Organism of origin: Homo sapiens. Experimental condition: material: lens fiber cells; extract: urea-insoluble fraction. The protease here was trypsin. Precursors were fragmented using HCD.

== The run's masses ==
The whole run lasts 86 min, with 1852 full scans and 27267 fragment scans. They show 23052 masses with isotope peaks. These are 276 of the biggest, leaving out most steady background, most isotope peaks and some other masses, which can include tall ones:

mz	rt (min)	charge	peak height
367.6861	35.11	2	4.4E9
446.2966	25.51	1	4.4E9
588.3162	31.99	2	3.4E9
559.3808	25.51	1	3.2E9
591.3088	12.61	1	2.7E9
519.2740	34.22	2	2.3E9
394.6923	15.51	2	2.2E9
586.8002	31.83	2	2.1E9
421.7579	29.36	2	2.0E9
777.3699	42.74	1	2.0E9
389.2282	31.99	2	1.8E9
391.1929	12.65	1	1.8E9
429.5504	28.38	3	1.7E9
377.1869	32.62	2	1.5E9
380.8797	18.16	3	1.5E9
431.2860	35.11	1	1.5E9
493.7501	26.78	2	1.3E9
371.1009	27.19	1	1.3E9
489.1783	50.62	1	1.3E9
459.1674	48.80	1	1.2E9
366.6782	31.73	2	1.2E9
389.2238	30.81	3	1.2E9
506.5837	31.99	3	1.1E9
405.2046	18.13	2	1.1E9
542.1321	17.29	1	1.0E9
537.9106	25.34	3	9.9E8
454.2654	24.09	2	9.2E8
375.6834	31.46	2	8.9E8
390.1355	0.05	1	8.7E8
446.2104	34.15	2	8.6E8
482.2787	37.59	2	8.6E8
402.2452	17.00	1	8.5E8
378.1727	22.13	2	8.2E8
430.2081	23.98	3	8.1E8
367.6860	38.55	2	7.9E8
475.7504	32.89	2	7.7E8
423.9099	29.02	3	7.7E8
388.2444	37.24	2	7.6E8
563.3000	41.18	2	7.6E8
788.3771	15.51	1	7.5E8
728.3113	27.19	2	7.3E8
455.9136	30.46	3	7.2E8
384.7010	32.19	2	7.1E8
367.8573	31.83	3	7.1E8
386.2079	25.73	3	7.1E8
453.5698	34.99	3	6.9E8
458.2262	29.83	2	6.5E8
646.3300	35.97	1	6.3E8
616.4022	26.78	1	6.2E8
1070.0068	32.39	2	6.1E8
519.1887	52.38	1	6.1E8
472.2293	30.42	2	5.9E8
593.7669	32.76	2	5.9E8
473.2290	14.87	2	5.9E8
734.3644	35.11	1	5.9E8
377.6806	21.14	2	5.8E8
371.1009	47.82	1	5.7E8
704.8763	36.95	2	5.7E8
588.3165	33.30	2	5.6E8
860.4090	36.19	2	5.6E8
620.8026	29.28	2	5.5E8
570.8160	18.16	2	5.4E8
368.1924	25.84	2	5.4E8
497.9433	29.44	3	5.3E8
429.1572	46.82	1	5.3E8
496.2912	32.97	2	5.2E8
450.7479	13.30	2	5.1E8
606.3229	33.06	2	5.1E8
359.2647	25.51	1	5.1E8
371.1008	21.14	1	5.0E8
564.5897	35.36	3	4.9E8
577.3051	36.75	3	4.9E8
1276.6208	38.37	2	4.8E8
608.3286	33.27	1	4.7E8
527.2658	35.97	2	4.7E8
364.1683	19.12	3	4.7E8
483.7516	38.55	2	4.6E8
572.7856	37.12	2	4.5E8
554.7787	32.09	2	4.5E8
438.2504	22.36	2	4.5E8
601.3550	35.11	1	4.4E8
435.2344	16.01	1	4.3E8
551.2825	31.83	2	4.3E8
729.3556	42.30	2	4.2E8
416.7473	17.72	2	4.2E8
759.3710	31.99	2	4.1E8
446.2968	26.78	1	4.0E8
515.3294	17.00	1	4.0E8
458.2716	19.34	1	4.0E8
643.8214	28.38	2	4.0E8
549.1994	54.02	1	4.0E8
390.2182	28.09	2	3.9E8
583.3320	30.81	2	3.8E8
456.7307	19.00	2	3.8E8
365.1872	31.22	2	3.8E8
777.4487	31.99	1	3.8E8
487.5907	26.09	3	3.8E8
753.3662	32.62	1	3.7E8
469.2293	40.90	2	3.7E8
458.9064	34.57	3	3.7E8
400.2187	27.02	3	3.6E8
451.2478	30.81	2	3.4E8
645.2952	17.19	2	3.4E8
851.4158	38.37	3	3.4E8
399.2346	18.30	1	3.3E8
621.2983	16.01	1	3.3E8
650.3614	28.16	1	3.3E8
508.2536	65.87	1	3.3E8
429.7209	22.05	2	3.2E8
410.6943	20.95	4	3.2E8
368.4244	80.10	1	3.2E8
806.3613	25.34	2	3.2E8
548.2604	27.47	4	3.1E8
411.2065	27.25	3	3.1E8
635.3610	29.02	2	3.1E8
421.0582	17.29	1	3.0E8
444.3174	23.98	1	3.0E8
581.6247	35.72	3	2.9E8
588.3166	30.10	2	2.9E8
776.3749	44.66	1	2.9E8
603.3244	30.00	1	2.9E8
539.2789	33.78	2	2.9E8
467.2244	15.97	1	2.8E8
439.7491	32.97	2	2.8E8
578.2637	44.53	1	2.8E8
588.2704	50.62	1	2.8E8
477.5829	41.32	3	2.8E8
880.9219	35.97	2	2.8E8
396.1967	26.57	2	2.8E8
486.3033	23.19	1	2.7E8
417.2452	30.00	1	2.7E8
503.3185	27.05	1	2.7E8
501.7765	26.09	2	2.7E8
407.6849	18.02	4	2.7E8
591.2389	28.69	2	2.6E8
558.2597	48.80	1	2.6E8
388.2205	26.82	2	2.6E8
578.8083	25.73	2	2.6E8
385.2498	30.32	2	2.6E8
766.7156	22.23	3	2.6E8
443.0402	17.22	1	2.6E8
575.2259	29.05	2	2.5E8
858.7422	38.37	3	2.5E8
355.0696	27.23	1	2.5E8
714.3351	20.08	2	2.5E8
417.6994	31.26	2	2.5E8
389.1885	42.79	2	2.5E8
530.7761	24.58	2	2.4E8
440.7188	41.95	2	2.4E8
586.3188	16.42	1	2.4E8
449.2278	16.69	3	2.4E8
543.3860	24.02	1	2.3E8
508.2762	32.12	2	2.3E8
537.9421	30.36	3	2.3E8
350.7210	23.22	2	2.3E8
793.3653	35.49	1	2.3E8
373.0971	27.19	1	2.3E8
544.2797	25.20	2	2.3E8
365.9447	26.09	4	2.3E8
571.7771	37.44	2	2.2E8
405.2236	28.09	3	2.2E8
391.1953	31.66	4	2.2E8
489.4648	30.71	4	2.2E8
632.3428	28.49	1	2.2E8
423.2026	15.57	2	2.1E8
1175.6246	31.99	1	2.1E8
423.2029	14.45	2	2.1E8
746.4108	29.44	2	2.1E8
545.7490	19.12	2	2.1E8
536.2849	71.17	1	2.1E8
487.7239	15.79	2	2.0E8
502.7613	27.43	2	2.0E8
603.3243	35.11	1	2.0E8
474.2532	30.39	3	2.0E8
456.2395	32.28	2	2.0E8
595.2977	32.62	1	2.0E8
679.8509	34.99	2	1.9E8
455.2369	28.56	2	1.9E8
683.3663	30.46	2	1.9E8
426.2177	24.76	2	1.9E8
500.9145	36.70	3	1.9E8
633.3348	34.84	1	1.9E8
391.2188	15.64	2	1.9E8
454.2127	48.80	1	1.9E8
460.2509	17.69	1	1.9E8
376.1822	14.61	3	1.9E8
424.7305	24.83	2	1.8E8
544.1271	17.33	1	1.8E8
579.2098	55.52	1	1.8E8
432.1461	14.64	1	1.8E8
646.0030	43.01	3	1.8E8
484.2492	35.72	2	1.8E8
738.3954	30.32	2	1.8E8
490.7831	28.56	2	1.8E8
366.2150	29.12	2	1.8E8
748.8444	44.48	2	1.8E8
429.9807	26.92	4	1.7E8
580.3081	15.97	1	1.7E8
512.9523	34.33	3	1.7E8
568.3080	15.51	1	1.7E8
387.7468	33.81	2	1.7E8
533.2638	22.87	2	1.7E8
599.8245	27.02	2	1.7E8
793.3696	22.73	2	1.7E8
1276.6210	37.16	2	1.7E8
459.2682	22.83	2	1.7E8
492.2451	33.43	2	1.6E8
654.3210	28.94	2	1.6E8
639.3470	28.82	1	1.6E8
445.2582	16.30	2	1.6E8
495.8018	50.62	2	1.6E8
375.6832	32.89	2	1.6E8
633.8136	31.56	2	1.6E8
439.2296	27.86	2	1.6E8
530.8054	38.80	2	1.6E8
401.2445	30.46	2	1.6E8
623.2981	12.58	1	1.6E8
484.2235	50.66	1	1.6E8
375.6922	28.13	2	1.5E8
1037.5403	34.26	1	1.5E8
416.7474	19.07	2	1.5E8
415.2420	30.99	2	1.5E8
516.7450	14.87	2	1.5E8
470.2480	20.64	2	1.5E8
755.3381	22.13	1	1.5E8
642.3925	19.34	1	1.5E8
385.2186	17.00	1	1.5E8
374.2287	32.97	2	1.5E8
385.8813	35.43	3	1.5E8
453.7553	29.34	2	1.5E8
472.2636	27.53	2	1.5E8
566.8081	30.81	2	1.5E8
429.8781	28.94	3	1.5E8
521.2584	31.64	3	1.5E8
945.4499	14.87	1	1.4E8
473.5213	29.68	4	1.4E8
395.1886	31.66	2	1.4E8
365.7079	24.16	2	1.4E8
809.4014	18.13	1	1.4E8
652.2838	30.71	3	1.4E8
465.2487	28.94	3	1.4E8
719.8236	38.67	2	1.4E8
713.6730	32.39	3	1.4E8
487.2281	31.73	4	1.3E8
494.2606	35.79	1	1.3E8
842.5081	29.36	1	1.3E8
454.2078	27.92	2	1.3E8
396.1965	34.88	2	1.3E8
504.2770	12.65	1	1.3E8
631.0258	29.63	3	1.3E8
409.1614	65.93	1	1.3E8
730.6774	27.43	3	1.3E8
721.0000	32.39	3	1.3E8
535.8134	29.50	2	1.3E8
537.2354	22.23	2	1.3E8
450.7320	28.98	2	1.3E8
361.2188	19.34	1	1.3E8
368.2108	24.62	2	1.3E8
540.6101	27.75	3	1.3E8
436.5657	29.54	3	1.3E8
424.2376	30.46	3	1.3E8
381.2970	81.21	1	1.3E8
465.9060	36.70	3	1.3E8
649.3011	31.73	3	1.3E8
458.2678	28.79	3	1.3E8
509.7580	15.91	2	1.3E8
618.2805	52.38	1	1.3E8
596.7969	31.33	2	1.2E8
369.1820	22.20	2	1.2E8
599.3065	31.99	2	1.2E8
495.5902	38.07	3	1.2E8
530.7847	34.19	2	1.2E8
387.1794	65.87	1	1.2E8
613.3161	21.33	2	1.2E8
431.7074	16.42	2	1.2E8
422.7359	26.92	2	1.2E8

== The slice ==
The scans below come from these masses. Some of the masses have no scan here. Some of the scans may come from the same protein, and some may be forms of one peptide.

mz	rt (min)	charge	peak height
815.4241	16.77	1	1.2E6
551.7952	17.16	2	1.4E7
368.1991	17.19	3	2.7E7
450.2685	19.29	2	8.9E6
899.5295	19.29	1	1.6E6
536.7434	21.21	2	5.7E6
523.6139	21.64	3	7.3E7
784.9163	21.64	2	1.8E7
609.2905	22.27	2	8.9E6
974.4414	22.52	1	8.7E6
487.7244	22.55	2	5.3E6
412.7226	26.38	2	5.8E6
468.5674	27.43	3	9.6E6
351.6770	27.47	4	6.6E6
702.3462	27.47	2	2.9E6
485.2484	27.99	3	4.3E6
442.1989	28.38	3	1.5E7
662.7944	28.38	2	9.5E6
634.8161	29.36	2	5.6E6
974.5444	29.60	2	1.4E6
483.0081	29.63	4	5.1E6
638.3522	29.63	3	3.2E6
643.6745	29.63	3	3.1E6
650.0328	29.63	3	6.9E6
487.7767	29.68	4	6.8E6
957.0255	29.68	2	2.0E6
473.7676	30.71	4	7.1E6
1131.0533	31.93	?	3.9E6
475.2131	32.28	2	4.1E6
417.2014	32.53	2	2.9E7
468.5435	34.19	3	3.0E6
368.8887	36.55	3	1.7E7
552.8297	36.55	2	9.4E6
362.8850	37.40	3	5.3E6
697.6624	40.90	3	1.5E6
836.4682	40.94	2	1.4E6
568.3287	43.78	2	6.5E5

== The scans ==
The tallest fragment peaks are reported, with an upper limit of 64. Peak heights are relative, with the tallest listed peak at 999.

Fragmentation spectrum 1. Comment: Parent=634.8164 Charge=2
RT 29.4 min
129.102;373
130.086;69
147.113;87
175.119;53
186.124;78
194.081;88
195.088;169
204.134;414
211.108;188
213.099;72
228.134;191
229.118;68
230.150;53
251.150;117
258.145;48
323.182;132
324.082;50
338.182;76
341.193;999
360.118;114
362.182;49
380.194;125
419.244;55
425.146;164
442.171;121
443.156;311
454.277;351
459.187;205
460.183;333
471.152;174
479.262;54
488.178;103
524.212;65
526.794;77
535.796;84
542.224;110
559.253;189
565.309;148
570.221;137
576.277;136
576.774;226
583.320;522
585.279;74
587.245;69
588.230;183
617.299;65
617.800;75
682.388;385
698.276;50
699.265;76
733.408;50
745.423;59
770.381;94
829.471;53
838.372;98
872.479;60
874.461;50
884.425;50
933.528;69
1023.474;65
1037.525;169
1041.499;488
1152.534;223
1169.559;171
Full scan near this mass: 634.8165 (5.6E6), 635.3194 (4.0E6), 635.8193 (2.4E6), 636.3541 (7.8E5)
Putative peptide: VQD[Dehydrated]DFVEIHGK [low, 45%]; alternatively VQDD[Dehydrated]FVEIHGK [low, 45%]
The peaks do not settle the modification site.
Fragment assignments (best match):
y3: 341.19
y5: 583.32
y9: 1041.50
y2: 204.13
y6: 682.39
y1-H2O: 129.10
y4: 454.28
y10-NH3²⁺: 576.77
y10-NH3: 1152.53
internal D[Dehydrated]DFV: 459.19
b2: 228.13
a5: 559.25
b2-NH3: 211.11
y10: 1169.56
internal HG: 195.09
y5-H2O: 565.31
b5-NH3: 570.22
y10-H2O²⁺: 576.28
y3-H2O: 323.18
internal EIH: 380.19
internal IH: 251.15
internal D[Dehydrated]DF: 360.12
internal QD[Dehydrated]DF: 488.18
y1: 147.11
y2-H2O: 186.12
y10²⁺: 585.28
y1-NH3: 130.09
b5: 587.25
internal VE: 229.12
internal VEIH: 479.26
internal EIH-H2O: 362.18

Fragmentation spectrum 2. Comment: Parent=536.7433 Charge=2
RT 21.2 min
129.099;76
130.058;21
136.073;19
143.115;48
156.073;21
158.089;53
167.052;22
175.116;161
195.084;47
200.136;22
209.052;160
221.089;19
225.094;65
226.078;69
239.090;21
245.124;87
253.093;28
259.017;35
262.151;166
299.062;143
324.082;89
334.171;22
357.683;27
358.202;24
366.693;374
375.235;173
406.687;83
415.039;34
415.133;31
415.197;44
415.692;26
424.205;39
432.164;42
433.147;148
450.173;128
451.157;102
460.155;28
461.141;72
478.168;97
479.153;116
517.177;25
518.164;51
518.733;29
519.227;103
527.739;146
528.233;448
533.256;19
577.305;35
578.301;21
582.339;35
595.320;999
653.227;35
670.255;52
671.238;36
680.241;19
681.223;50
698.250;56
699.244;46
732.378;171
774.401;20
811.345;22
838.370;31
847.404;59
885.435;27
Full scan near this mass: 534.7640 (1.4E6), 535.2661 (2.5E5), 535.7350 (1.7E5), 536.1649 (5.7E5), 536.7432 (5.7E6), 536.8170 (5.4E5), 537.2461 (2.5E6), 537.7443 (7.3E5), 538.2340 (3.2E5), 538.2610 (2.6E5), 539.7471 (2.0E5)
Putative peptide: QD[Dehydrated]DHGYISR [high, 85%]; alternatively none of these [very low, 15%]
Fragment assignments:
y5: 595.32
precursor-NH3²⁺: 528.23
y6²⁺: 366.69
y3: 375.24
y6: 732.38
y2: 262.15
precursor-H2O²⁺: 527.74
a4: 450.17
b4: 478.17
b3-NH3: 324.08
y2-NH3: 245.12
b4-NH3: 461.14
y7: 847.40
b6: 698.25
a6: 670.26
b5-NH3: 518.16
b6-NH3: 681.22
y7-H2O²⁺: 415.20
y7²⁺: 424.21
y5-H2O: 577.31
internal DH: 253.09
b4-H2O: 460.16
y6-H2O²⁺: 357.68
y7-NH3²⁺: 415.69
b5-H2O: 517.18
b6-H2O: 680.24

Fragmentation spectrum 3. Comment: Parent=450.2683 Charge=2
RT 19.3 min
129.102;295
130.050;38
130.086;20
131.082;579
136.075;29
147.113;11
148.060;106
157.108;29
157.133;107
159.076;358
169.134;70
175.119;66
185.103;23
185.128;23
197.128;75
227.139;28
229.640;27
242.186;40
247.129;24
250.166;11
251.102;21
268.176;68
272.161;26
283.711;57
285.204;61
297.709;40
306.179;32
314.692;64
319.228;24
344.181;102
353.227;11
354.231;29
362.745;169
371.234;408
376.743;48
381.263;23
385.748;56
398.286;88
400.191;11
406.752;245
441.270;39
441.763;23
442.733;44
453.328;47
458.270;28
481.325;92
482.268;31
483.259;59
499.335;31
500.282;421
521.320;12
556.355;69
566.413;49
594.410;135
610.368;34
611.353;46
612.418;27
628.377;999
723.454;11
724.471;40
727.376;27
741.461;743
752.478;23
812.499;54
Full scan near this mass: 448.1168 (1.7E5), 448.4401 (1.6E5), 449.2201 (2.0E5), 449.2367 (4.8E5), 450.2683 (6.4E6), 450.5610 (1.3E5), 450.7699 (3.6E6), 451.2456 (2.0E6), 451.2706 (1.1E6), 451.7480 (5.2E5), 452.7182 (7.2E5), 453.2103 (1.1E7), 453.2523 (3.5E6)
Putative peptide: SALKRPVE [very high, 99%]
Fragment assignments:
y5: 628.38
y6: 741.46
a2: 131.08
y4: 500.28
y6²⁺: 371.23
b2: 159.08
y7²⁺: 406.75
internal AL-CO: 157.13
y1: 148.06
y3: 344.18
internal KRPV: 481.33
internal LKR: 398.29
internal PV: 197.13
internal PV-CO: 169.13
b5: 556.36
y5²⁺: 314.69
internal KR: 285.20
y4-NH3: 483.26
y7: 812.50
b7²⁺: 376.74
y5-NH3: 611.35
internal LK: 242.19
y1-H2O: 130.05
y5-H2O: 610.37
y5-NH3²⁺: 306.18
y4-H2O: 482.27
b3: 272.16
y2: 247.13
b7: 752.48
internal AL: 185.13
y6-H2O: 723.45
internal RPV: 353.23

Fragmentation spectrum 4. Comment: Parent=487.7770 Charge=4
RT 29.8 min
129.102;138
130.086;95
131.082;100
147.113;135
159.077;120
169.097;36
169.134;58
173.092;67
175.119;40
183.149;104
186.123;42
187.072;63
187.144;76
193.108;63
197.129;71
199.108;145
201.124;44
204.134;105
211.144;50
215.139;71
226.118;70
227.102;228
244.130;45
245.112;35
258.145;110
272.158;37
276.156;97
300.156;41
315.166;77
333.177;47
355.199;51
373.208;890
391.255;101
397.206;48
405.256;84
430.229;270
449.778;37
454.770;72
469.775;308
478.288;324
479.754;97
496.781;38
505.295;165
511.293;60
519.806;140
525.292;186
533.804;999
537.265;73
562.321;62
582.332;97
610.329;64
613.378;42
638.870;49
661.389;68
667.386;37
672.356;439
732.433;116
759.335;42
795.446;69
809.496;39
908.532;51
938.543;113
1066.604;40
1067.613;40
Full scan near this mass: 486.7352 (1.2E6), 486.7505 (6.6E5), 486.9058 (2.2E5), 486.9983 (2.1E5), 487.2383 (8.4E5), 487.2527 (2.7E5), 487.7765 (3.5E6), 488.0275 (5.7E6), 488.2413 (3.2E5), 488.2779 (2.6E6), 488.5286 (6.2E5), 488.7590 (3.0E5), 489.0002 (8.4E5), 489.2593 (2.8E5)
Putative peptide: SALK[Carbamidomethyl]RPVEQPLGEIPEK [moderate, 65%]; alternatively [Carbamidomethyl]-SALKRPVEQPLGEIPEK [very low, 5%]; alternatively none of these [very low, 30%]
The peaks do not settle the modification site.
Fragment assignments (best match):
b9²⁺: 533.80
y3: 373.21
y6: 672.36
b8²⁺: 469.78
internal PE: 227.10
b9-NH3²⁺: 525.29
internal PE-CO: 199.11
y1-H2O: 129.10
y1: 147.11
b2: 159.08
b8: 938.54
y2-H2O: 258.15
internal PL-CO: 183.15
a2: 131.08
y2: 276.16
b10²⁺: 582.33
y1-NH3: 130.09
b7²⁺: 405.26
internal PV: 197.13
internal QP: 226.12
internal GE: 187.07
internal PV-CO: 169.13
y3-H2O: 355.20
internal PL: 211.14
b11²⁺: 638.87
internal PLGE: 397.21
b5: 613.38
internal LGE: 300.16
b9 13C: 1067.61
b9: 1066.60
b7: 809.50
b3: 272.16
b12²⁺: 667.39

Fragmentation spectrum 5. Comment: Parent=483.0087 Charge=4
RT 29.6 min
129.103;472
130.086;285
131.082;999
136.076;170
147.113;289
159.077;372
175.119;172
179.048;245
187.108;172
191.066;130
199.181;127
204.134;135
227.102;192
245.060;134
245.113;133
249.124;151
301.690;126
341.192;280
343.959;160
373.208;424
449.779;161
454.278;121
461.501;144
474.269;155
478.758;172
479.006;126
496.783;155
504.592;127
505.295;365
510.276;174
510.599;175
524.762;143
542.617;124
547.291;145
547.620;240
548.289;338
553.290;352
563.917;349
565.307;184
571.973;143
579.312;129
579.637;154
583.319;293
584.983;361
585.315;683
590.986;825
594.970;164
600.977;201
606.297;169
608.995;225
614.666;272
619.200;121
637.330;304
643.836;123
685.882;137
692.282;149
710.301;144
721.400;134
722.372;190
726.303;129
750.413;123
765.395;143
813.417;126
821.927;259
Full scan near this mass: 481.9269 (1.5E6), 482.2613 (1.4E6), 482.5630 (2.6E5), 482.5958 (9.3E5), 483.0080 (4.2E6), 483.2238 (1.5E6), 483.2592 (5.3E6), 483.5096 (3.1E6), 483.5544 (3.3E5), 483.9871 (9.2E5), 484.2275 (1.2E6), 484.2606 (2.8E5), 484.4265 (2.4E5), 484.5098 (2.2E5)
Putative peptide: SALKRPVEQPLGEIPEK, carrying a calcium ion in place of two protons (+37.947 Da) at an undetermined site [high, 90%]
Fragment assignments:
a2: 131.08
y15³⁺: 590.99
y1-H2O: 129.10
y3: 373.21
b2: 159.08
b9²⁺: 505.30
y14³⁺: 553.29
y1: 147.11
y1-NH3: 130.09
y16³⁺: 614.67
b13²⁺: 722.37
y13³⁺: 510.60
precursor-NH3⁴⁺: 478.76
y3²⁺: 187.11
b16³⁺: 594.97
b9-NH3²⁺: 496.78
y6-H2O: 692.28
y6: 710.30
y9²⁺: 524.76
y13²⁺: 765.40
precursor-NH3⁴⁺ 13C: 479.01

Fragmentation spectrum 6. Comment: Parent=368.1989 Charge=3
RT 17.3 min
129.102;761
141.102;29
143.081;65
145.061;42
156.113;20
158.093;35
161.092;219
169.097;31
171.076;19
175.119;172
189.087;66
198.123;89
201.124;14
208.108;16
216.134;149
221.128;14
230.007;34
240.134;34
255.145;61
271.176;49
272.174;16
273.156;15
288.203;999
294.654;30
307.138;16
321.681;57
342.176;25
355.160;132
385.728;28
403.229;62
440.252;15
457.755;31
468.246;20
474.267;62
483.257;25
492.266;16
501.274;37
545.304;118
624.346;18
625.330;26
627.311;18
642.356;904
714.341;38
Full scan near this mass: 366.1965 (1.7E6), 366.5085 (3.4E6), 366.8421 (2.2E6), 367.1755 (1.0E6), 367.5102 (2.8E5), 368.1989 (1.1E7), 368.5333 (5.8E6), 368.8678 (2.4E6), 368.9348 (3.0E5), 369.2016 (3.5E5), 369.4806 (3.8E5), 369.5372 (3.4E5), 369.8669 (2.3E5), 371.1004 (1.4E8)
Putative peptide: TSGSKPAADIR [very high, 99%]
Fragment assignments:
y2: 288.20
y6: 642.36
a2: 161.09
y1: 175.12
internal SK: 216.13
internal PAAD: 355.16
y5: 545.30
internal SK-H2O: 198.12
b2: 189.09
internal AA: 143.08
y3: 403.23
y4: 474.27
y6²⁺: 321.68
y2-NH3: 271.18
internal SG: 145.06
y10²⁺: 501.27
y1-NH3: 158.09
internal PAA: 240.13
internal PA: 169.10
y9²⁺: 457.76
internal PA-CO: 141.10
y7²⁺: 385.73
y6-NH3: 625.33
internal PAADI: 468.25
b2-H2O: 171.08
y6-H2O: 624.35
y10-H2O²⁺: 492.27
y5²⁺: 273.16

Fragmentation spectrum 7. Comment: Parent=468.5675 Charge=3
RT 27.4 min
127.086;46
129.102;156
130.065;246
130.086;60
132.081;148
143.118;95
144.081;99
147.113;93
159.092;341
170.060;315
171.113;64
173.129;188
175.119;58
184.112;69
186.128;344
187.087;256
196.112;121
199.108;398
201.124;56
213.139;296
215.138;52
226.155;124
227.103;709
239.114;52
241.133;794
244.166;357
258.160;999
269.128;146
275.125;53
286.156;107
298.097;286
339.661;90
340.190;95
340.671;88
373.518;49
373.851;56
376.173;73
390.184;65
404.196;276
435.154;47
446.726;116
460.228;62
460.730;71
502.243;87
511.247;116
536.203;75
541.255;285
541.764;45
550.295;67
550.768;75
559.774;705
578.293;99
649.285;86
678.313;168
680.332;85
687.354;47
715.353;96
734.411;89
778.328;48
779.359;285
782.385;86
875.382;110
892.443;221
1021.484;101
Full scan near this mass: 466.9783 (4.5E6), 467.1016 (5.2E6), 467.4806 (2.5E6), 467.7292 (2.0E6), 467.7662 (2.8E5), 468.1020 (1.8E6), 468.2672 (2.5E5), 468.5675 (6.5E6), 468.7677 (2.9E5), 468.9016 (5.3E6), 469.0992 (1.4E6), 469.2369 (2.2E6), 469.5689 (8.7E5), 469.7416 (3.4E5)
Putative peptide: WVPEITHHC[Carbamidomethyl]PK [very high, 99%]
Fragment assignments:
a2: 258.16
internal PE: 227.10
y9²⁺: 559.77
internal PE-CO: 199.11
y2: 244.17
immonium W: 159.09
internal HC[Carbamidomethyl]: 298.10
y4: 541.26
y6: 779.36
y3: 404.20
y7: 892.44
y5: 678.31
y1-H2O: 129.10
y2-H2O: 226.16
y8²⁺: 511.25
y7²⁺: 446.73
b2: 286.16
y8: 1021.48
internal PEITH: 578.29
internal PEITHH: 715.35
y1: 147.11
y5²⁺: 339.66
y8-H2O²⁺: 502.24
internal THHC[Carbamidomethyl]: 536.20
y9-H2O²⁺: 550.77
internal THH: 376.17
y6²⁺: 390.18
y1-NH3: 130.09
y9³⁺ 13C: 373.85
internal HH: 275.13
internal TH: 239.11
internal IT: 215.14
y9³⁺: 373.52
internal HHC[Carbamidomethyl]: 435.15

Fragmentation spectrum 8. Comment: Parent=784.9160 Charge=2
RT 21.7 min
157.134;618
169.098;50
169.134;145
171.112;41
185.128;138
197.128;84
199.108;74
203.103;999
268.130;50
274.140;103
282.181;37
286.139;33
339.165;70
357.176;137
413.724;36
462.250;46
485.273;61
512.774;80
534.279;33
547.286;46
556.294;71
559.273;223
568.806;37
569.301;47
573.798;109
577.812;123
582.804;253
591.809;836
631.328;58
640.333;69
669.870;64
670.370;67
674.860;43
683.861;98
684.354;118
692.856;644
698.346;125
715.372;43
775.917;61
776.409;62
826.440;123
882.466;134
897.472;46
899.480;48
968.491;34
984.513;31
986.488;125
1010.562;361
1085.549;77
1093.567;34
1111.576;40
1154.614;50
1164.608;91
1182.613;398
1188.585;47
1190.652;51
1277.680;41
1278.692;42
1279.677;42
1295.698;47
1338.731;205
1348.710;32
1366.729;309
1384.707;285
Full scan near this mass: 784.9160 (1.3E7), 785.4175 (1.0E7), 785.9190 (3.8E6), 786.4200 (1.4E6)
Putative peptide: AIPVSREEKPTSAPS [very high, 99%]
Fragment assignments:
y2: 203.10
y13²⁺: 692.86
a2: 157.13
b9: 1010.56
b13: 1366.73
y13: 1384.71
y6: 559.27
a13: 1338.73
internal PV-CO: 169.13
b2: 185.13
internal PTSA: 357.18
b8: 882.47
internal PVSREE: 698.35
y3: 274.14
internal PV: 197.13
internal PT: 199.11
precursor-NH3²⁺: 776.41
precursor-H2O²⁺: 775.92
b11-H2O: 1190.65
internal AP: 169.10
internal PTS-H2O: 268.13
y11: 1188.59
internal PVSRE: 569.30
b12: 1295.70
b13-H2O²⁺: 674.86
b12-H2O 13C: 1278.69
internal PT-CO: 171.11
b12-H2O: 1277.68
b3: 282.18
internal PTS: 286.14
b13-H2O: 1348.71

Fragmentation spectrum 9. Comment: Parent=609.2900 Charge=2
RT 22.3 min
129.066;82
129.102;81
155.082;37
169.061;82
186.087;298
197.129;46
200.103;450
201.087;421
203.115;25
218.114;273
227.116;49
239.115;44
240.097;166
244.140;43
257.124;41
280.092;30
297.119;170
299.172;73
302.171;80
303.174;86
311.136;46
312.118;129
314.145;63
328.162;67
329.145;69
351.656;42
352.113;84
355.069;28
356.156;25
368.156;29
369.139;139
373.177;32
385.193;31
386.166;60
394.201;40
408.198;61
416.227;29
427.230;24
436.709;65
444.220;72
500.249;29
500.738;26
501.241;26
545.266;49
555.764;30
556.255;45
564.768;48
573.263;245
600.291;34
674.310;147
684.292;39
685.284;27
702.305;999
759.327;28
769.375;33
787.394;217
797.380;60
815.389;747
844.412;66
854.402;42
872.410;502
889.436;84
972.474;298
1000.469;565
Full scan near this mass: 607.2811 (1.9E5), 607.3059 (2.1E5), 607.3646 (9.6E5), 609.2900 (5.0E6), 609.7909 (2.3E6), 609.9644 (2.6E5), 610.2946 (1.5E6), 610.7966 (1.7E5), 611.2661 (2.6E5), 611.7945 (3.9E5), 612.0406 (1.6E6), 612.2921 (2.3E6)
Putative peptide: SREAEELGQQA [very high, 99%]
Fragment assignments:
b6: 702.31
b7: 815.39
b9: 1000.47
b8: 872.41
y2-H2O: 200.10
y2-NH3: 201.09
internal GQ: 186.09
a9: 972.47
y2: 218.11
b5: 573.26
a7: 787.39
a6: 674.31
internal LGQ: 299.17
b4: 444.22
y3-NH3: 329.15
y3-H2O: 328.16
a8: 844.41
b8²⁺: 436.71
internal GQQ: 314.15
b7²⁺: 408.20
y4-NH3: 386.17
b7-H2O: 797.38
a5: 545.27
b2-NH3: 227.12
b10²⁺: 564.77
b10-NH3²⁺: 556.26
b2: 244.14
b8-H2O: 854.40
b6²⁺: 351.66
internal QQ: 257.12
b6-H2O: 684.29
precursor-H2O²⁺: 600.29
b10-H2O²⁺: 555.76
a4: 416.23
b6-NH3: 685.28
b9²⁺ 13C: 501.24
b9²⁺: 500.74
b3-NH3: 356.16
internal LGQQ: 427.23

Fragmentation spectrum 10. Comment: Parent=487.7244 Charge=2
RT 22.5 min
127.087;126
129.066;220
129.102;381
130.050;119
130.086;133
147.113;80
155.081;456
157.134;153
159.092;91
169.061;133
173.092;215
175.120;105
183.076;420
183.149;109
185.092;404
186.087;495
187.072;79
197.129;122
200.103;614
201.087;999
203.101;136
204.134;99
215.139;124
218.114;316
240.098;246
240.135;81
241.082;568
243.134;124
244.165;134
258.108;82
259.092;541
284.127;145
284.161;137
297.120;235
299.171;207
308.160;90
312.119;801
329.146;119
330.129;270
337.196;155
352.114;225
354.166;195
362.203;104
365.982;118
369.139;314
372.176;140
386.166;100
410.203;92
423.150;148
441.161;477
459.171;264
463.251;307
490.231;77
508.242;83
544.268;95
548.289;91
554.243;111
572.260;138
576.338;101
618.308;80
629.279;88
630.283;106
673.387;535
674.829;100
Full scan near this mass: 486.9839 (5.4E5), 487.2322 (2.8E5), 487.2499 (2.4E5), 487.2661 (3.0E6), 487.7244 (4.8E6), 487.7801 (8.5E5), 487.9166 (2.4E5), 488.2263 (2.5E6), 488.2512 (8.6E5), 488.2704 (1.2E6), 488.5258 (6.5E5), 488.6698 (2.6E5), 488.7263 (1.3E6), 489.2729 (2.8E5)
Against scan 9, the neutral mass is about 243.13 Da lighter. Shared peaks include that scan's y2. Moved by the same mass: scan 9's b4 to 201.09 (b2 here), b5 to 330.13 (b3 here), b6 to 459.17 (b4 here), b7 to 572.26 (b5 here), b8 to 629.28 (b6 here).
Putative peptide: EAEELGQQA [very high, 99%]
Fragment assignments:
b2: 201.09
b3-H2O: 312.12
y2-H2O: 200.10
b4-H2O: 441.16
b2-H2O: 183.08
y2: 218.11
b3: 330.13
b4: 459.17
a2: 173.09
internal LGQ: 299.17
internal EEL-H2O: 354.17
internal EEL: 372.18
b5: 572.26
y3-NH3: 329.15
b5-H2O: 554.24
y4-NH3: 386.17
b6: 629.28

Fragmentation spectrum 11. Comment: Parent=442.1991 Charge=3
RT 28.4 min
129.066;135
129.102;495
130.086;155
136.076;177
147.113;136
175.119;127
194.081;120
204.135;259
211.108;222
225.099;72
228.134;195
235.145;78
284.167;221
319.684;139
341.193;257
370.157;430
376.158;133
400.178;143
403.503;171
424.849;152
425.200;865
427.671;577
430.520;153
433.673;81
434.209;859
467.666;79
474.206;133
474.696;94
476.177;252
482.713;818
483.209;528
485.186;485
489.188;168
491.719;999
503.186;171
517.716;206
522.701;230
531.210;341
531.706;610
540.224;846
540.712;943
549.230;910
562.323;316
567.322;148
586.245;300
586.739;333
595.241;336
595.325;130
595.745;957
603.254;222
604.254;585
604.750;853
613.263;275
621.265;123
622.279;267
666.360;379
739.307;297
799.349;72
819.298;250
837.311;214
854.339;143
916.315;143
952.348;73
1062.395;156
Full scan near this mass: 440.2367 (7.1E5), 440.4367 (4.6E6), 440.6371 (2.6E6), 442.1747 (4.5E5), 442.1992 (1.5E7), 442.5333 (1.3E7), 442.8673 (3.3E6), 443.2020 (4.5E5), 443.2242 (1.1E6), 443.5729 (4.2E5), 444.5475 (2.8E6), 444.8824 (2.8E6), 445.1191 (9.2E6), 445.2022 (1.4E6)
Putative peptide: VQDDFVEIHGK and a calcium ion in place of two protons (+37.947 Da), position not fixed by the fragments [high, 90%]
Fragment assignments:
y8²⁺: 491.72
y9²⁺: 549.23
y7-H2O²⁺: 425.20
y7²⁺: 434.21
y10-NH3²⁺: 604.75
y9-H2O²⁺: 540.22
y8-H2O²⁺: 482.71
y10-H2O²⁺: 604.25
y8-NH3²⁺: 483.21
y1-H2O: 129.10
y10²⁺: 613.26
y2: 204.14
y3: 341.19
y5-H2O: 603.25
b2-NH3: 211.11
b2: 228.13
y1-NH3: 130.09
y1: 147.11
y5: 621.27

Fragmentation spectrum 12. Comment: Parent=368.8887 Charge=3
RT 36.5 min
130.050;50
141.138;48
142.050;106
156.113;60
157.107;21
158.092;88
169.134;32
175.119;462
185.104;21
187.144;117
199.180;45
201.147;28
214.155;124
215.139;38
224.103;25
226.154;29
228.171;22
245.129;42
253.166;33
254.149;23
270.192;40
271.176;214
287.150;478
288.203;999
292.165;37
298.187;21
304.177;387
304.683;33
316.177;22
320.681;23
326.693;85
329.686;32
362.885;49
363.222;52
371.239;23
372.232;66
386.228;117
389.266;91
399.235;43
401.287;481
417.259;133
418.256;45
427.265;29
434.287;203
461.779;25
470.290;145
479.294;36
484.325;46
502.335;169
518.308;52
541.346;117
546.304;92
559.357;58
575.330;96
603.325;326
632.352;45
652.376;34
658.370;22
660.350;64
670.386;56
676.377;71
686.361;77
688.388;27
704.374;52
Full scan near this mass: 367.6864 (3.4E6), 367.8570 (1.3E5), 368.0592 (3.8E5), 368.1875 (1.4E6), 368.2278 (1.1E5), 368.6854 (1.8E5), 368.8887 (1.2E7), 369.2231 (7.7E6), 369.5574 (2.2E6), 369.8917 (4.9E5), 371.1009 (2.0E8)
Putative peptide: FRLEGTLLR [very high, 99%]
Fragment assignments:
y2: 288.20
y3: 401.29
b2-NH3: 287.15
y1: 175.12
b2: 304.18
b5: 603.33
y2-NH3: 271.18
y4: 502.34
y8-H2O²⁺: 470.29
b3: 417.26
internal TL-CO: 187.14
y5-H2O: 541.35
a5: 575.33
b4: 546.30
a3: 389.27
y1-NH3: 158.09
b6-H2O: 686.36
a6: 676.38
y5: 559.36
y6-H2O: 670.39
b6: 704.37
precursor-H2O³⁺ 13C: 363.22
a4: 518.31
precursor-H2O³⁺: 362.89
y4-H2O: 484.33
internal RLE: 399.24
y2-H2O: 270.19
internal TL: 215.14
y8²⁺: 479.29
y3²⁺: 201.15
y1-H2O: 157.11

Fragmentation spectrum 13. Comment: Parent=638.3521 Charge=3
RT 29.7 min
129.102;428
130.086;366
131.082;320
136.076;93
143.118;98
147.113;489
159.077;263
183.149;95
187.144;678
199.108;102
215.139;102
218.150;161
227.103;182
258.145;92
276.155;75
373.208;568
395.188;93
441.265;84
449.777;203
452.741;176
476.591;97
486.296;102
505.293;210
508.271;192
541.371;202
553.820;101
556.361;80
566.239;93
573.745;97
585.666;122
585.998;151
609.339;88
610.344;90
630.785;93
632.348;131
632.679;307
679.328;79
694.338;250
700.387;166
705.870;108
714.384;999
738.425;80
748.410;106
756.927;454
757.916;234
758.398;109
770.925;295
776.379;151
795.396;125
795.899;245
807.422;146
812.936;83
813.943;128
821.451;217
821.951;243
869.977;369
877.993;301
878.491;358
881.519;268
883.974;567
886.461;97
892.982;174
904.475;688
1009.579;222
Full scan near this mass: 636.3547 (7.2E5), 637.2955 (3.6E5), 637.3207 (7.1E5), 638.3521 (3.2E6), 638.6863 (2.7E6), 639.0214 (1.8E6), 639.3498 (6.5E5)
Relative to scan 5, the neutral mass is about 15.97 Da lighter. Recurring here: that scan's b2, b9²⁺, y1 and y3. Moved by the same mass, divided by the ion's charge: that scan's b13²⁺ to 714.38, y6 to 694.34, y15³⁺ to 585.67, y16³⁺ to 609.34.
Putative peptide: SALKRPVEQPLGEIPEK, carrying a sodium ion in place of a proton (+21.982 Da) at an undetermined site [high, 90%]
Fragment assignments:
b13²⁺: 714.38
y8: 904.48
y3: 373.21
b16²⁺: 883.97
y1: 147.11
y1-H2O: 129.10
y1-NH3: 130.09
y15²⁺ 13C: 878.49
a2: 131.08
precursor-NH3³⁺: 632.68
y15²⁺: 877.99
b14²⁺: 770.93
b8: 881.52
b2: 159.08
y6: 694.34
y14²⁺ 13C: 821.95
b9: 1009.58
y14²⁺: 821.45
b9²⁺: 505.29
internal PE: 227.10
y8²⁺: 452.74
y15³⁺ 13C: 586.00
y7: 807.42
precursor-H2O³⁺: 632.35
y15³⁺: 585.67
b13-NH3²⁺: 705.87
y4: 486.30
internal PE-CO: 199.11
b10²⁺: 553.82
y8-H2O: 886.46
y2-H2O: 258.15
y16³⁺: 609.34
b8²⁺: 441.27
y14-NH3²⁺: 812.94
b5: 556.36
y2: 276.16

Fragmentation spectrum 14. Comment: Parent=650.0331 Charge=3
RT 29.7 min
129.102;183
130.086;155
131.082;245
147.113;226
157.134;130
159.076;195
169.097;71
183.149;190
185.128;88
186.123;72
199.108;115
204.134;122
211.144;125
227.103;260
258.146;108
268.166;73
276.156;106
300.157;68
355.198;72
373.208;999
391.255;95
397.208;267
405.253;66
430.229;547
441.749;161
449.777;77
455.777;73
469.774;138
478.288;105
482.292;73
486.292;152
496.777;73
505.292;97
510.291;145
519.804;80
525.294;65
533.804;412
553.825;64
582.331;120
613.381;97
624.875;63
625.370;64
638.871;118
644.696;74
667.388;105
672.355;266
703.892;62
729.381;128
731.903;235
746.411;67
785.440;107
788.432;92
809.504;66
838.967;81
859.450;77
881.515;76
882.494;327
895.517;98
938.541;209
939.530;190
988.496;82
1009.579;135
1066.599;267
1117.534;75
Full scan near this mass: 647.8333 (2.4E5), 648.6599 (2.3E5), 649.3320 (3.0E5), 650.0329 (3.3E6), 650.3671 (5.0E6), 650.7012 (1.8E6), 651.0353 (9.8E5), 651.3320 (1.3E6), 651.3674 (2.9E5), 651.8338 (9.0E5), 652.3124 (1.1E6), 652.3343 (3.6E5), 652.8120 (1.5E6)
Against scan 5, the neutral mass is about 19.07 Da heavier. Recurring here: scan 5's b2, y1 and y3. Moved by the same mass, divided by the ion's charge: that scan's b13²⁺ to 731.90.
Putative peptide: SALK[Carbamidomethyl]RPVEQPLGEIPEK [high, 90%]
Fragment assignments:
y3: 373.21
b9²⁺: 533.80
y8: 882.49
internal PLGE: 397.21
b9: 1066.60
y6: 672.36
internal PE: 227.10
a2: 131.08
b13²⁺: 731.90
y1: 147.11
b8: 938.54
b2: 159.08
internal PL-CO: 183.15
y1-H2O: 129.10
y8²⁺: 441.75
y1-NH3: 130.09
y4: 486.29
internal PLGEI: 510.29
b8²⁺: 469.77
internal AL-CO: 157.13
internal PL: 211.14
b10²⁺: 582.33
b11²⁺: 638.87
internal PE-CO: 199.11
y2-H2O: 258.15
y7: 785.44
y2: 276.16
b12²⁺: 667.39
y15²⁺: 895.52
b5: 613.38
internal AL: 185.13
y14²⁺: 838.97
y9-H2O²⁺: 496.78
internal PLG: 268.17
y3-H2O: 355.20
internal LGE: 300.16
y13²⁺: 746.41
b7: 809.50
b7²⁺: 405.25
b9-NH3²⁺: 525.29

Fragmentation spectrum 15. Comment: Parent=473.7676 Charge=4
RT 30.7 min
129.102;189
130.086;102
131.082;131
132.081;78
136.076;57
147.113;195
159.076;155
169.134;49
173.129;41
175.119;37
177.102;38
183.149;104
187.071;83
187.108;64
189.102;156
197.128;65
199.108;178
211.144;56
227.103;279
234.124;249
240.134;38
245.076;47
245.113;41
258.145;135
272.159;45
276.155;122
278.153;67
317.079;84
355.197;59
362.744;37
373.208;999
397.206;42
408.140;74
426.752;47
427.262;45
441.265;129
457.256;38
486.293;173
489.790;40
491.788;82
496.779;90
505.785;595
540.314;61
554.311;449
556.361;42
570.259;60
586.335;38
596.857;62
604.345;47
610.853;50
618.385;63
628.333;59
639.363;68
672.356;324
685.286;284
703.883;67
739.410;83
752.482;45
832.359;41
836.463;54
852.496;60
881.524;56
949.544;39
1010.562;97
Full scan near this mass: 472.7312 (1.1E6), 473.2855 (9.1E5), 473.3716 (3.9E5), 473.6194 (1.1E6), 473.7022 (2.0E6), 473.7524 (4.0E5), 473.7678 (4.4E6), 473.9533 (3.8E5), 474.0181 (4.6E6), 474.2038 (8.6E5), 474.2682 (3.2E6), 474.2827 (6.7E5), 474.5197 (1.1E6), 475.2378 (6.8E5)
Relative to scan 14, the neutral mass is about 56.04 Da lighter. Recurring here: scan 14's b2, y1, y2, y3, y4 and y6. Moved by the same mass, divided by the ion's charge: scan 14's b9 to 1010.56, b9²⁺ to 505.79, b10²⁺ to 554.31, b11²⁺ to 610.85, b12²⁺ to 639.36.
Putative peptide: SALKRPVEQ[Deamidated]PLGEIPEK [very high, 99%]
Fragment assignments:
y3: 373.21
b9²⁺: 505.79
b10²⁺: 554.31
y6: 672.36
internal Q[Deamidated]P: 227.10
y1: 147.11
y1-H2O: 129.10
internal Q[Deamidated]P-CO: 199.11
y4: 486.29
b2: 159.08
y2-H2O: 258.15
a2: 131.08
b8²⁺: 441.27
y2: 276.16
internal PL-CO: 183.15
y1-NH3: 130.09
b9: 1010.56
b9-H2O²⁺: 496.78
internal GE: 187.07
b12²⁺: 639.36
b13²⁺: 703.88
internal PV: 197.13
y3²⁺: 187.11
y3-H2O: 355.20
b8: 881.52
internal PL: 211.14
b11²⁺: 610.85
internal PV-CO: 169.13
b3: 272.16
b7: 752.48
internal Q[Deamidated]PLG: 397.21
b5: 556.36

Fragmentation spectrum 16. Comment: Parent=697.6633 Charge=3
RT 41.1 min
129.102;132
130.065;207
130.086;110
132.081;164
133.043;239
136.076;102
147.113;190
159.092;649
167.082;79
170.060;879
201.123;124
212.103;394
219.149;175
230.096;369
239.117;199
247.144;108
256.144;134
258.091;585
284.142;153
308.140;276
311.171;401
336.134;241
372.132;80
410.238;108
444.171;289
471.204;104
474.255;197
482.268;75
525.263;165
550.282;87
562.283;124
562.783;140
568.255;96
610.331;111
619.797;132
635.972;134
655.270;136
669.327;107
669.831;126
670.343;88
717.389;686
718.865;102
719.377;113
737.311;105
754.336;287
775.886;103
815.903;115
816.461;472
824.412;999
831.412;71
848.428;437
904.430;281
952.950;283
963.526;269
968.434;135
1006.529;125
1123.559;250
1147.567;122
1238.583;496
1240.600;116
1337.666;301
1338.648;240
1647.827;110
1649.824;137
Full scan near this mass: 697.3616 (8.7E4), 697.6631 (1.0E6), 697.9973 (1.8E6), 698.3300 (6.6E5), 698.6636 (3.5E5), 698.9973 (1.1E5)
Putative peptide: WPC[Carbamidomethyl]PNVVDC[Carbamidomethyl]FVSRPTEK [very high, 99%]
Fragment assignments:
y14²⁺: 824.41
y6: 717.39
immonium W: 159.09
internal PC[Carbamidomethyl]: 258.09
y10: 1238.58
y7: 816.46
internal PNV: 311.17
internal PN: 212.10
internal PC[Carbamidomethyl]-CO: 230.10
y11: 1337.67
b3: 444.17
b6: 754.34
y16²⁺: 952.95
y15²⁺: 904.43
y8: 963.53
y9: 1123.56
immonium C(cam): 133.04
y4: 474.26
y1: 147.11
internal FV-CO: 219.15
b2: 284.14
y9²⁺ 13C: 562.78
b5: 655.27
b8: 968.43
a2: 256.14
y1-H2O: 129.10
y10²⁺: 619.80
y11²⁺ 13C: 669.83
y9²⁺: 562.28
y14-NH3²⁺: 815.90
y14: 1647.83
y1-NH3: 130.09
internal PNVV: 410.24
internal FV: 247.14
y11²⁺: 669.33
b6-NH3: 737.31
internal C[Carbamidomethyl]PNV: 471.20
y13²⁺: 775.89
y12²⁺: 718.87
internal PC[Carbamidomethyl]PNV: 568.26
internal C[Carbamidomethyl]PN: 372.13
y8²⁺: 482.27

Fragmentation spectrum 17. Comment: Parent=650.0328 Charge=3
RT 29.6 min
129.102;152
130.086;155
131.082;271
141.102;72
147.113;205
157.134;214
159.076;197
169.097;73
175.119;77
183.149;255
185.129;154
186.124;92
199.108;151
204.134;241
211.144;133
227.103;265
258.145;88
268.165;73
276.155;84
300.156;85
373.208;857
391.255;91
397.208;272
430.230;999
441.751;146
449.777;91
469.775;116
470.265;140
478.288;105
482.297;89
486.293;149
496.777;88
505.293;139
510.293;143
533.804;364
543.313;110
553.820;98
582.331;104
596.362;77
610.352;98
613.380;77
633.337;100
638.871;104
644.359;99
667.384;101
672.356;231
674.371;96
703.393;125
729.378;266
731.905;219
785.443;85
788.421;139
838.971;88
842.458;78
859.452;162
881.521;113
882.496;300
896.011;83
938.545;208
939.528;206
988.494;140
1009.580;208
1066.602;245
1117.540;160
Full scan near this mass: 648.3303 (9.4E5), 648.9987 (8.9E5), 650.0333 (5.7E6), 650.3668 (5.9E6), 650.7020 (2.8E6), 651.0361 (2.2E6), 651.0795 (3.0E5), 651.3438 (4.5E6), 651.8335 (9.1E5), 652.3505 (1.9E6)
The same precursor as scan 14 and at about the same time. Shared peaks include scan 14's y2, y3, y4, y6, y7, y8, y8²⁺ and y14²⁺.
Putative peptide: SALK[Carbamidomethyl]RPVEQPLGEIPEK [moderate, 65%]; alternatively SALKRPVE[Carbamidomethyl]QPLGEIPEK [very low, 5%]; alternatively none of these [very low, 30%]
The peaks do not settle the modification site.
Fragment assignments (best match):
y3: 373.21
b9²⁺: 533.80
y8: 882.50
internal PLGE: 397.21
a2: 131.08
internal PE: 227.10
internal PL-CO: 183.15
b9: 1066.60
y6: 672.36
b13²⁺: 731.91
internal AL-CO: 157.13
b8: 938.55
y1: 147.11
b2: 159.08
y1-NH3: 130.09
internal AL: 185.13
y1-H2O: 129.10
internal PE-CO: 199.11
y4: 486.29
y8²⁺: 441.75
internal PLGEI: 510.29
internal PL: 211.14
b8²⁺: 469.78
b11²⁺: 638.87
b10²⁺: 582.33
b12²⁺: 667.38
precursor-NH3³⁺: 644.36
y2-H2O: 258.15
y14²⁺: 838.97
y9-H2O²⁺: 496.78
y7: 785.44
internal LGE: 300.16
y2: 276.16
b5: 613.38
internal PLG: 268.17

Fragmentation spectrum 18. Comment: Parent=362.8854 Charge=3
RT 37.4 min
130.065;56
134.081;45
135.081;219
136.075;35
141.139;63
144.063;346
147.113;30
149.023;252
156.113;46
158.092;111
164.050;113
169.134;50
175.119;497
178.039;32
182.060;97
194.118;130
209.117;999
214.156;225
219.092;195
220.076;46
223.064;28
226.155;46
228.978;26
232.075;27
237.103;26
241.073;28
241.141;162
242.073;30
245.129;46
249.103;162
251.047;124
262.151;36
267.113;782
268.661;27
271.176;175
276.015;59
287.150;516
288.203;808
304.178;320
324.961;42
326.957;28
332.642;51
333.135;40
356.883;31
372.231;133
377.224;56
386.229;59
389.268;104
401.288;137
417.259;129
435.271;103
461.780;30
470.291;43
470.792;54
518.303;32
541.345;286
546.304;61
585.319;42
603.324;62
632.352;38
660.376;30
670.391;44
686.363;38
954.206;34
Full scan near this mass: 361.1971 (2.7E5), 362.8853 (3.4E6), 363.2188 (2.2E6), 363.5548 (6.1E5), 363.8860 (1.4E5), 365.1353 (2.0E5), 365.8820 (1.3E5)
Against scan 12, this peptide measures about 18.01 Da lighter. Shared peaks include scan 12's b2, b3, b4, b5, y1, y2 and y3. Moved by the same mass, divided by the ion's charge: scan 12's b6 to 686.36, y5 to 541.35, y8²⁺ to 470.29.
Putative peptide: FRLEGT[Dehydrated]LLR [high, 85%]; alternatively none of these [very low, 15%]
Fragment assignments:
y2: 288.20
b2-NH3: 287.15
y1: 175.12
b2: 304.18
y5: 541.35
y5²⁺: 271.18
y3: 401.29
b3: 417.26
y1-NH3: 158.09
a3: 389.27
b5: 603.32
b4: 546.30
y6: 670.39
y8²⁺: 470.29
b5-H2O: 585.32
b6: 686.36
precursor-H2O³⁺: 356.88
y8-NH3²⁺: 461.78

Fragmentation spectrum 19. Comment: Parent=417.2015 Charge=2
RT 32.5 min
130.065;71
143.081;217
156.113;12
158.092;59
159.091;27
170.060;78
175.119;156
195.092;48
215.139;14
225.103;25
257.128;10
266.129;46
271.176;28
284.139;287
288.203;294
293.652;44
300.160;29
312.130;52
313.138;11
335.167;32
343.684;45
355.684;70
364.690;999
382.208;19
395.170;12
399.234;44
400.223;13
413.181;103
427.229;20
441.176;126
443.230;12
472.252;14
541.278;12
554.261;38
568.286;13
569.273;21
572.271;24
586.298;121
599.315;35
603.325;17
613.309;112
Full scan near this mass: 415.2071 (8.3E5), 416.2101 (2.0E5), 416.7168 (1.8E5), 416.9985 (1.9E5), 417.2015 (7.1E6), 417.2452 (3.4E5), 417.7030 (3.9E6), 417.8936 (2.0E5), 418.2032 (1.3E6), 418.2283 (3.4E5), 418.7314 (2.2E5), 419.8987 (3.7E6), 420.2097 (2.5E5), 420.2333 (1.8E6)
Putative peptide: no peptide assigned

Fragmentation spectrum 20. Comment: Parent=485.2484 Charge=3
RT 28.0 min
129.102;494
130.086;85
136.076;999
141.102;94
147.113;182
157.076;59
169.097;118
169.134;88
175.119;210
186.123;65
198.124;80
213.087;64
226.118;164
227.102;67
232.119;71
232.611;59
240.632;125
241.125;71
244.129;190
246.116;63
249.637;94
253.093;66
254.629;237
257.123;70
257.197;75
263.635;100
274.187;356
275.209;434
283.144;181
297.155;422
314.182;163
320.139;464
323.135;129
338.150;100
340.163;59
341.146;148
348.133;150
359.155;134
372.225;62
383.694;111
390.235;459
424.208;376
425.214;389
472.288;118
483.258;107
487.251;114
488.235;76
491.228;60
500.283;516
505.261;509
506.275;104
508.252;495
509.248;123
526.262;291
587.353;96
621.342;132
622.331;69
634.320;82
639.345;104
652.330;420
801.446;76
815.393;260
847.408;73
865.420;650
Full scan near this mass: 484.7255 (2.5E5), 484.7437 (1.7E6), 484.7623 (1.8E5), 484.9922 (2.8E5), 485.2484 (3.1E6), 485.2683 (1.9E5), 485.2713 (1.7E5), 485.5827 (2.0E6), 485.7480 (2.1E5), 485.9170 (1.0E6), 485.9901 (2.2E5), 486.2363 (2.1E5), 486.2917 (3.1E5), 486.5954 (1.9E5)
Putative peptide: PAQQTLYFDDKK [very high, 99%]
Fragment assignments:
immonium Y: 136.08
y4: 505.26
b5-H2O: 508.25
y1-H2O: 129.10
y3: 390.24
y2: 275.21
b3: 297.16
y5: 652.33
b4: 425.21
b5: 526.26
y6: 815.39
y4-H2O²⁺: 244.13
y1: 147.11
internal DDK: 359.16
b6-H2O: 621.34
b2: 169.10
y4-H2O: 487.25
b6: 639.35
a2: 141.10
y1-NH3: 130.09
y5-H2O: 634.32
y4-NH3: 488.24
y2-H2O: 257.20
internal QQ: 257.12
y3-H2O: 372.23

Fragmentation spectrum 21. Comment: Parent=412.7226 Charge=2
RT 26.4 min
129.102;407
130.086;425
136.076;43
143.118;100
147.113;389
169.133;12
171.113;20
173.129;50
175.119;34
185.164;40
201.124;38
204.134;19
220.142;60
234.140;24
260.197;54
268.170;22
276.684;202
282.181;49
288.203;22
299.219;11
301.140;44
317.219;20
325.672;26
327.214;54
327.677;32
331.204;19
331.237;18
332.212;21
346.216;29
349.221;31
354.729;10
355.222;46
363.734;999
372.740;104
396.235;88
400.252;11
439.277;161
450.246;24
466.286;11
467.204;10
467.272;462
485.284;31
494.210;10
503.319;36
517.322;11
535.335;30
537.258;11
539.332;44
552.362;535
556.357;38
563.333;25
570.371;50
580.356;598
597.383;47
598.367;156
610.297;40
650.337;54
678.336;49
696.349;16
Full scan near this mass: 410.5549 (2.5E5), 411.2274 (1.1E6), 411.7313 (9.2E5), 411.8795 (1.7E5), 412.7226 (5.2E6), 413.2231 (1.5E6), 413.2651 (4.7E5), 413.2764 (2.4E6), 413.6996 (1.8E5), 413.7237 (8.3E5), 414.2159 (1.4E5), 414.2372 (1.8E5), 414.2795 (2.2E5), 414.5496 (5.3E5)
Putative peptide: GIRS[Phospho]ALK [very high, 99%]
Fragment assignments:
precursor-H3PO4²⁺: 363.73
b6-H3PO4: 580.36
b5-H3PO4: 467.27
y1-NH3: 130.09
y1-H2O: 129.10
y1: 147.11
a2: 143.12
b4-H3PO4: 396.24
b3: 327.21
y2: 260.20
a6: 650.34
b6: 678.34
y5-H3PO4: 556.36
b5-H3PO4²⁺: 234.14
b2: 171.11
y3: 331.24
y4-H3PO4: 400.25
a3: 299.22
b4: 494.21

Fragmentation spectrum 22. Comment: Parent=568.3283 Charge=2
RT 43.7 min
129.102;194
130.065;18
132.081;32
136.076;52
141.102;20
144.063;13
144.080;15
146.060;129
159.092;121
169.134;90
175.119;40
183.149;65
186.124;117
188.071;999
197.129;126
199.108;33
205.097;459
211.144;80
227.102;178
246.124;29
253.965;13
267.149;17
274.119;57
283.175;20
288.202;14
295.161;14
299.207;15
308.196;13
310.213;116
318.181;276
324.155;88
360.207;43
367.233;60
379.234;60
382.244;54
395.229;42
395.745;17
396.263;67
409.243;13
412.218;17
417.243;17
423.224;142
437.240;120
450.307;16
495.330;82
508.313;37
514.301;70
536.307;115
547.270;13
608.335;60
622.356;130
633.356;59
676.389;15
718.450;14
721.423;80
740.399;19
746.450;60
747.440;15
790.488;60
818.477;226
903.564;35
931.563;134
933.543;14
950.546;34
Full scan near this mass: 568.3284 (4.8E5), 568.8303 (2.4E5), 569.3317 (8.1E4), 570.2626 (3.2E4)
Putative peptide: GKPLPEPVLW [very high, 99%]
Fragment assignments:
y1: 205.10
y2: 318.18
b8: 818.48
internal PEPV: 423.22
b9: 931.56
b6: 622.36
immonium W: 159.09
internal PLPE: 437.24
b2: 186.12
internal PVL: 310.21
internal PEPVL: 536.31
internal PEP: 324.16
y4: 514.30
b4: 396.26
b4-NH3: 379.23
a8: 790.49
internal PLPEPV: 633.36
b7²⁺: 360.21
a9: 903.56
y8: 950.55
b3: 283.18
y6: 740.40
internal PLP: 308.20

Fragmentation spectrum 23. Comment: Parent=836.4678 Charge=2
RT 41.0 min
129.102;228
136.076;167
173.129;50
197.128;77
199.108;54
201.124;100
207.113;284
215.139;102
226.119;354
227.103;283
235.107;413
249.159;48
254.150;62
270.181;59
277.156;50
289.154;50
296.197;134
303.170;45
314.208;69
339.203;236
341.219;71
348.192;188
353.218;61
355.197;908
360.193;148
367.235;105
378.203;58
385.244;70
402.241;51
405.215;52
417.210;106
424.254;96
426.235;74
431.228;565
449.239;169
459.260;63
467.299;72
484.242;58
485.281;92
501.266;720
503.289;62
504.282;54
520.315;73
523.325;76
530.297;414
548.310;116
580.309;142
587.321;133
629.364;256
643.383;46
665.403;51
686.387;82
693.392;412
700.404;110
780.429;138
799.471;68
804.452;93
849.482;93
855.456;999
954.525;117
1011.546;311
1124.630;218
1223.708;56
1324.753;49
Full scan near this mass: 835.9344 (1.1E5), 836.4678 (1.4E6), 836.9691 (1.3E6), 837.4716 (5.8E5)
Putative peptide: AYLTVLGVPEKPQISG [very high, 99%]
Fragment assignments:
y8: 855.46
internal PEK: 355.20
y5: 501.27
b4-H2O: 431.23
b5-H2O: 530.30
b2: 235.11
internal PEKPQI: 693.39
internal PQ: 226.12
y10: 1011.55
a2: 207.11
internal PE: 227.10
y6: 629.36
internal PQI: 339.20
y11: 1124.63
b3: 348.19
b4: 449.24
immonium Y: 136.08
internal YLT-H2O: 360.19
internal PEKPQ: 580.31
internal LTV-H2O: 296.20
y9: 954.53
b5: 548.31
b7-H2O: 700.40
internal LGVP: 367.24
internal LT: 215.14
internal TV: 201.12
internal VP: 197.13
internal PQIS: 426.24
a5: 520.32
internal KPQI: 467.30
internal LTV: 314.21
b8-H2O: 799.47
internal GVP: 254.15
internal VLG: 270.18
y5-NH3: 484.24
internal YLT: 378.20
y12: 1223.71
internal PE-CO: 199.11
internal TV-CO: 173.13
internal YL: 277.16
y13: 1324.75
internal YL-CO: 249.16
b6-H2O: 643.38

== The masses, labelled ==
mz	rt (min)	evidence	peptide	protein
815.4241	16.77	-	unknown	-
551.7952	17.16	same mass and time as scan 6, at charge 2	TSGSKPAADIR	CADM2
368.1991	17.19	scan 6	TSGSKPAADIR	CADM2
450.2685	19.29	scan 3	SALKRPVE	GJA8
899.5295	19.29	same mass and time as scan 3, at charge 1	SALKRPVE	GJA8
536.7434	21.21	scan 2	QD[Dehydrated]DHGYISR	CRYAA
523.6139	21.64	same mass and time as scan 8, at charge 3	AIPVSREEKPTSAPS	CRYAA
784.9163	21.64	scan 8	AIPVSREEKPTSAPS	CRYAA
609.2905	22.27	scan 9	SREAEELGQQA	GJA8
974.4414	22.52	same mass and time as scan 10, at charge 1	EAEELGQQA	GJA8
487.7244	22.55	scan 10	EAEELGQQA	GJA8
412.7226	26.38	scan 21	GIRS[Phospho]ALK	GJA8
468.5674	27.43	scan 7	WVPEITHHC[Carbamidomethyl]PK	CDC42
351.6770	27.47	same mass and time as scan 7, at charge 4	WVPEITHHC[Carbamidomethyl]PK	CDC42
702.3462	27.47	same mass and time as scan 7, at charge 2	WVPEITHHC[Carbamidomethyl]PK	CDC42
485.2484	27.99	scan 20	PAQQTLYFDDKK	CADM2
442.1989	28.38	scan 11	VQDDFVEIHGK with a calcium ion in place of two protons (+37.947 Da) (unlocalised)	CRYAA
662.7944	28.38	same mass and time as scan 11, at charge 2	VQDDFVEIHGK + a calcium ion in place of two protons (+37.947 Da) (site open)	CRYAA
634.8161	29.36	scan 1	VQD[Dehydrated]DFVEIHGK (site uncertain)	CRYAA
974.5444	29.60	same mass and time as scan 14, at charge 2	SALK[Carbamidomethyl]RPVEQPLGEIPEK	GJA8
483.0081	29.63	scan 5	SALKRPVEQPLGEIPEK and a calcium ion in place of two protons (+37.947 Da), position not fixed by the fragments	GJA8
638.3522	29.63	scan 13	SALKRPVEQPLGEIPEK with a sodium ion in place of a proton (+21.982 Da) (unlocalised)	GJA8
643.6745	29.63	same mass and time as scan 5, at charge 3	SALKRPVEQPLGEIPEK with a calcium ion in place of two protons (+37.947 Da); the site is not settled	GJA8
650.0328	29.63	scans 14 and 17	SALK[Carbamidomethyl]RPVEQPLGEIPEK	GJA8
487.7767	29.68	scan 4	SALK[Carbamidomethyl]RPVEQPLGEIPEK (uncertain)	GJA8, if the peptide is right
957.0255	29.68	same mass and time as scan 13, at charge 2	SALKRPVEQPLGEIPEK + a sodium ion in place of a proton (+21.982 Da) (site open)	GJA8
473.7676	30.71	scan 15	SALKRPVEQ[Deamidated]PLGEIPEK	GJA8
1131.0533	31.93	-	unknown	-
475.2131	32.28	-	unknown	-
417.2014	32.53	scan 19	unknown	-
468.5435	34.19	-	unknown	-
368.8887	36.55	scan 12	FRLEGTLLR	GJA8
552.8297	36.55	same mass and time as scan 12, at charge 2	FRLEGTLLR	GJA8
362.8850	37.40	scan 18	FRLEGT[Dehydrated]LLR	GJA8
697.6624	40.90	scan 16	WPC[Carbamidomethyl]PNVVDC[Carbamidomethyl]FVSRPTEK	GJA8
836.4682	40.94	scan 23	AYLTVLGVPEKPQISG	CADM2
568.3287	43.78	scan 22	GKPLPEPVLW	CADM2

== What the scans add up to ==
- Scans 1, 2, 8 and 11: 3 peptides of Alpha-crystallin A chain (CRYAA, P02489). These scans cover residues 89-99, 104-112 and 158-172 of its 173 residues.
- Scans 3, 5, 9, 10, 12, 13, 14, 15, 16, 18 and 21: 7 peptides of Gap junction alpha-8 protein (GJA8, P48165). These scans cover residues 108-118, 141-149, 186-202 and 231-250 of its 433 residues. Scans 4 and 17 may belong here too.
- Scans 6, 20, 22 and 23: 4 peptides of Cell adhesion molecule 2 (CADM2, Q8N3J6). These scans cover residues 59-70, 116-131, 148-158 and 252-261 of its 435 residues.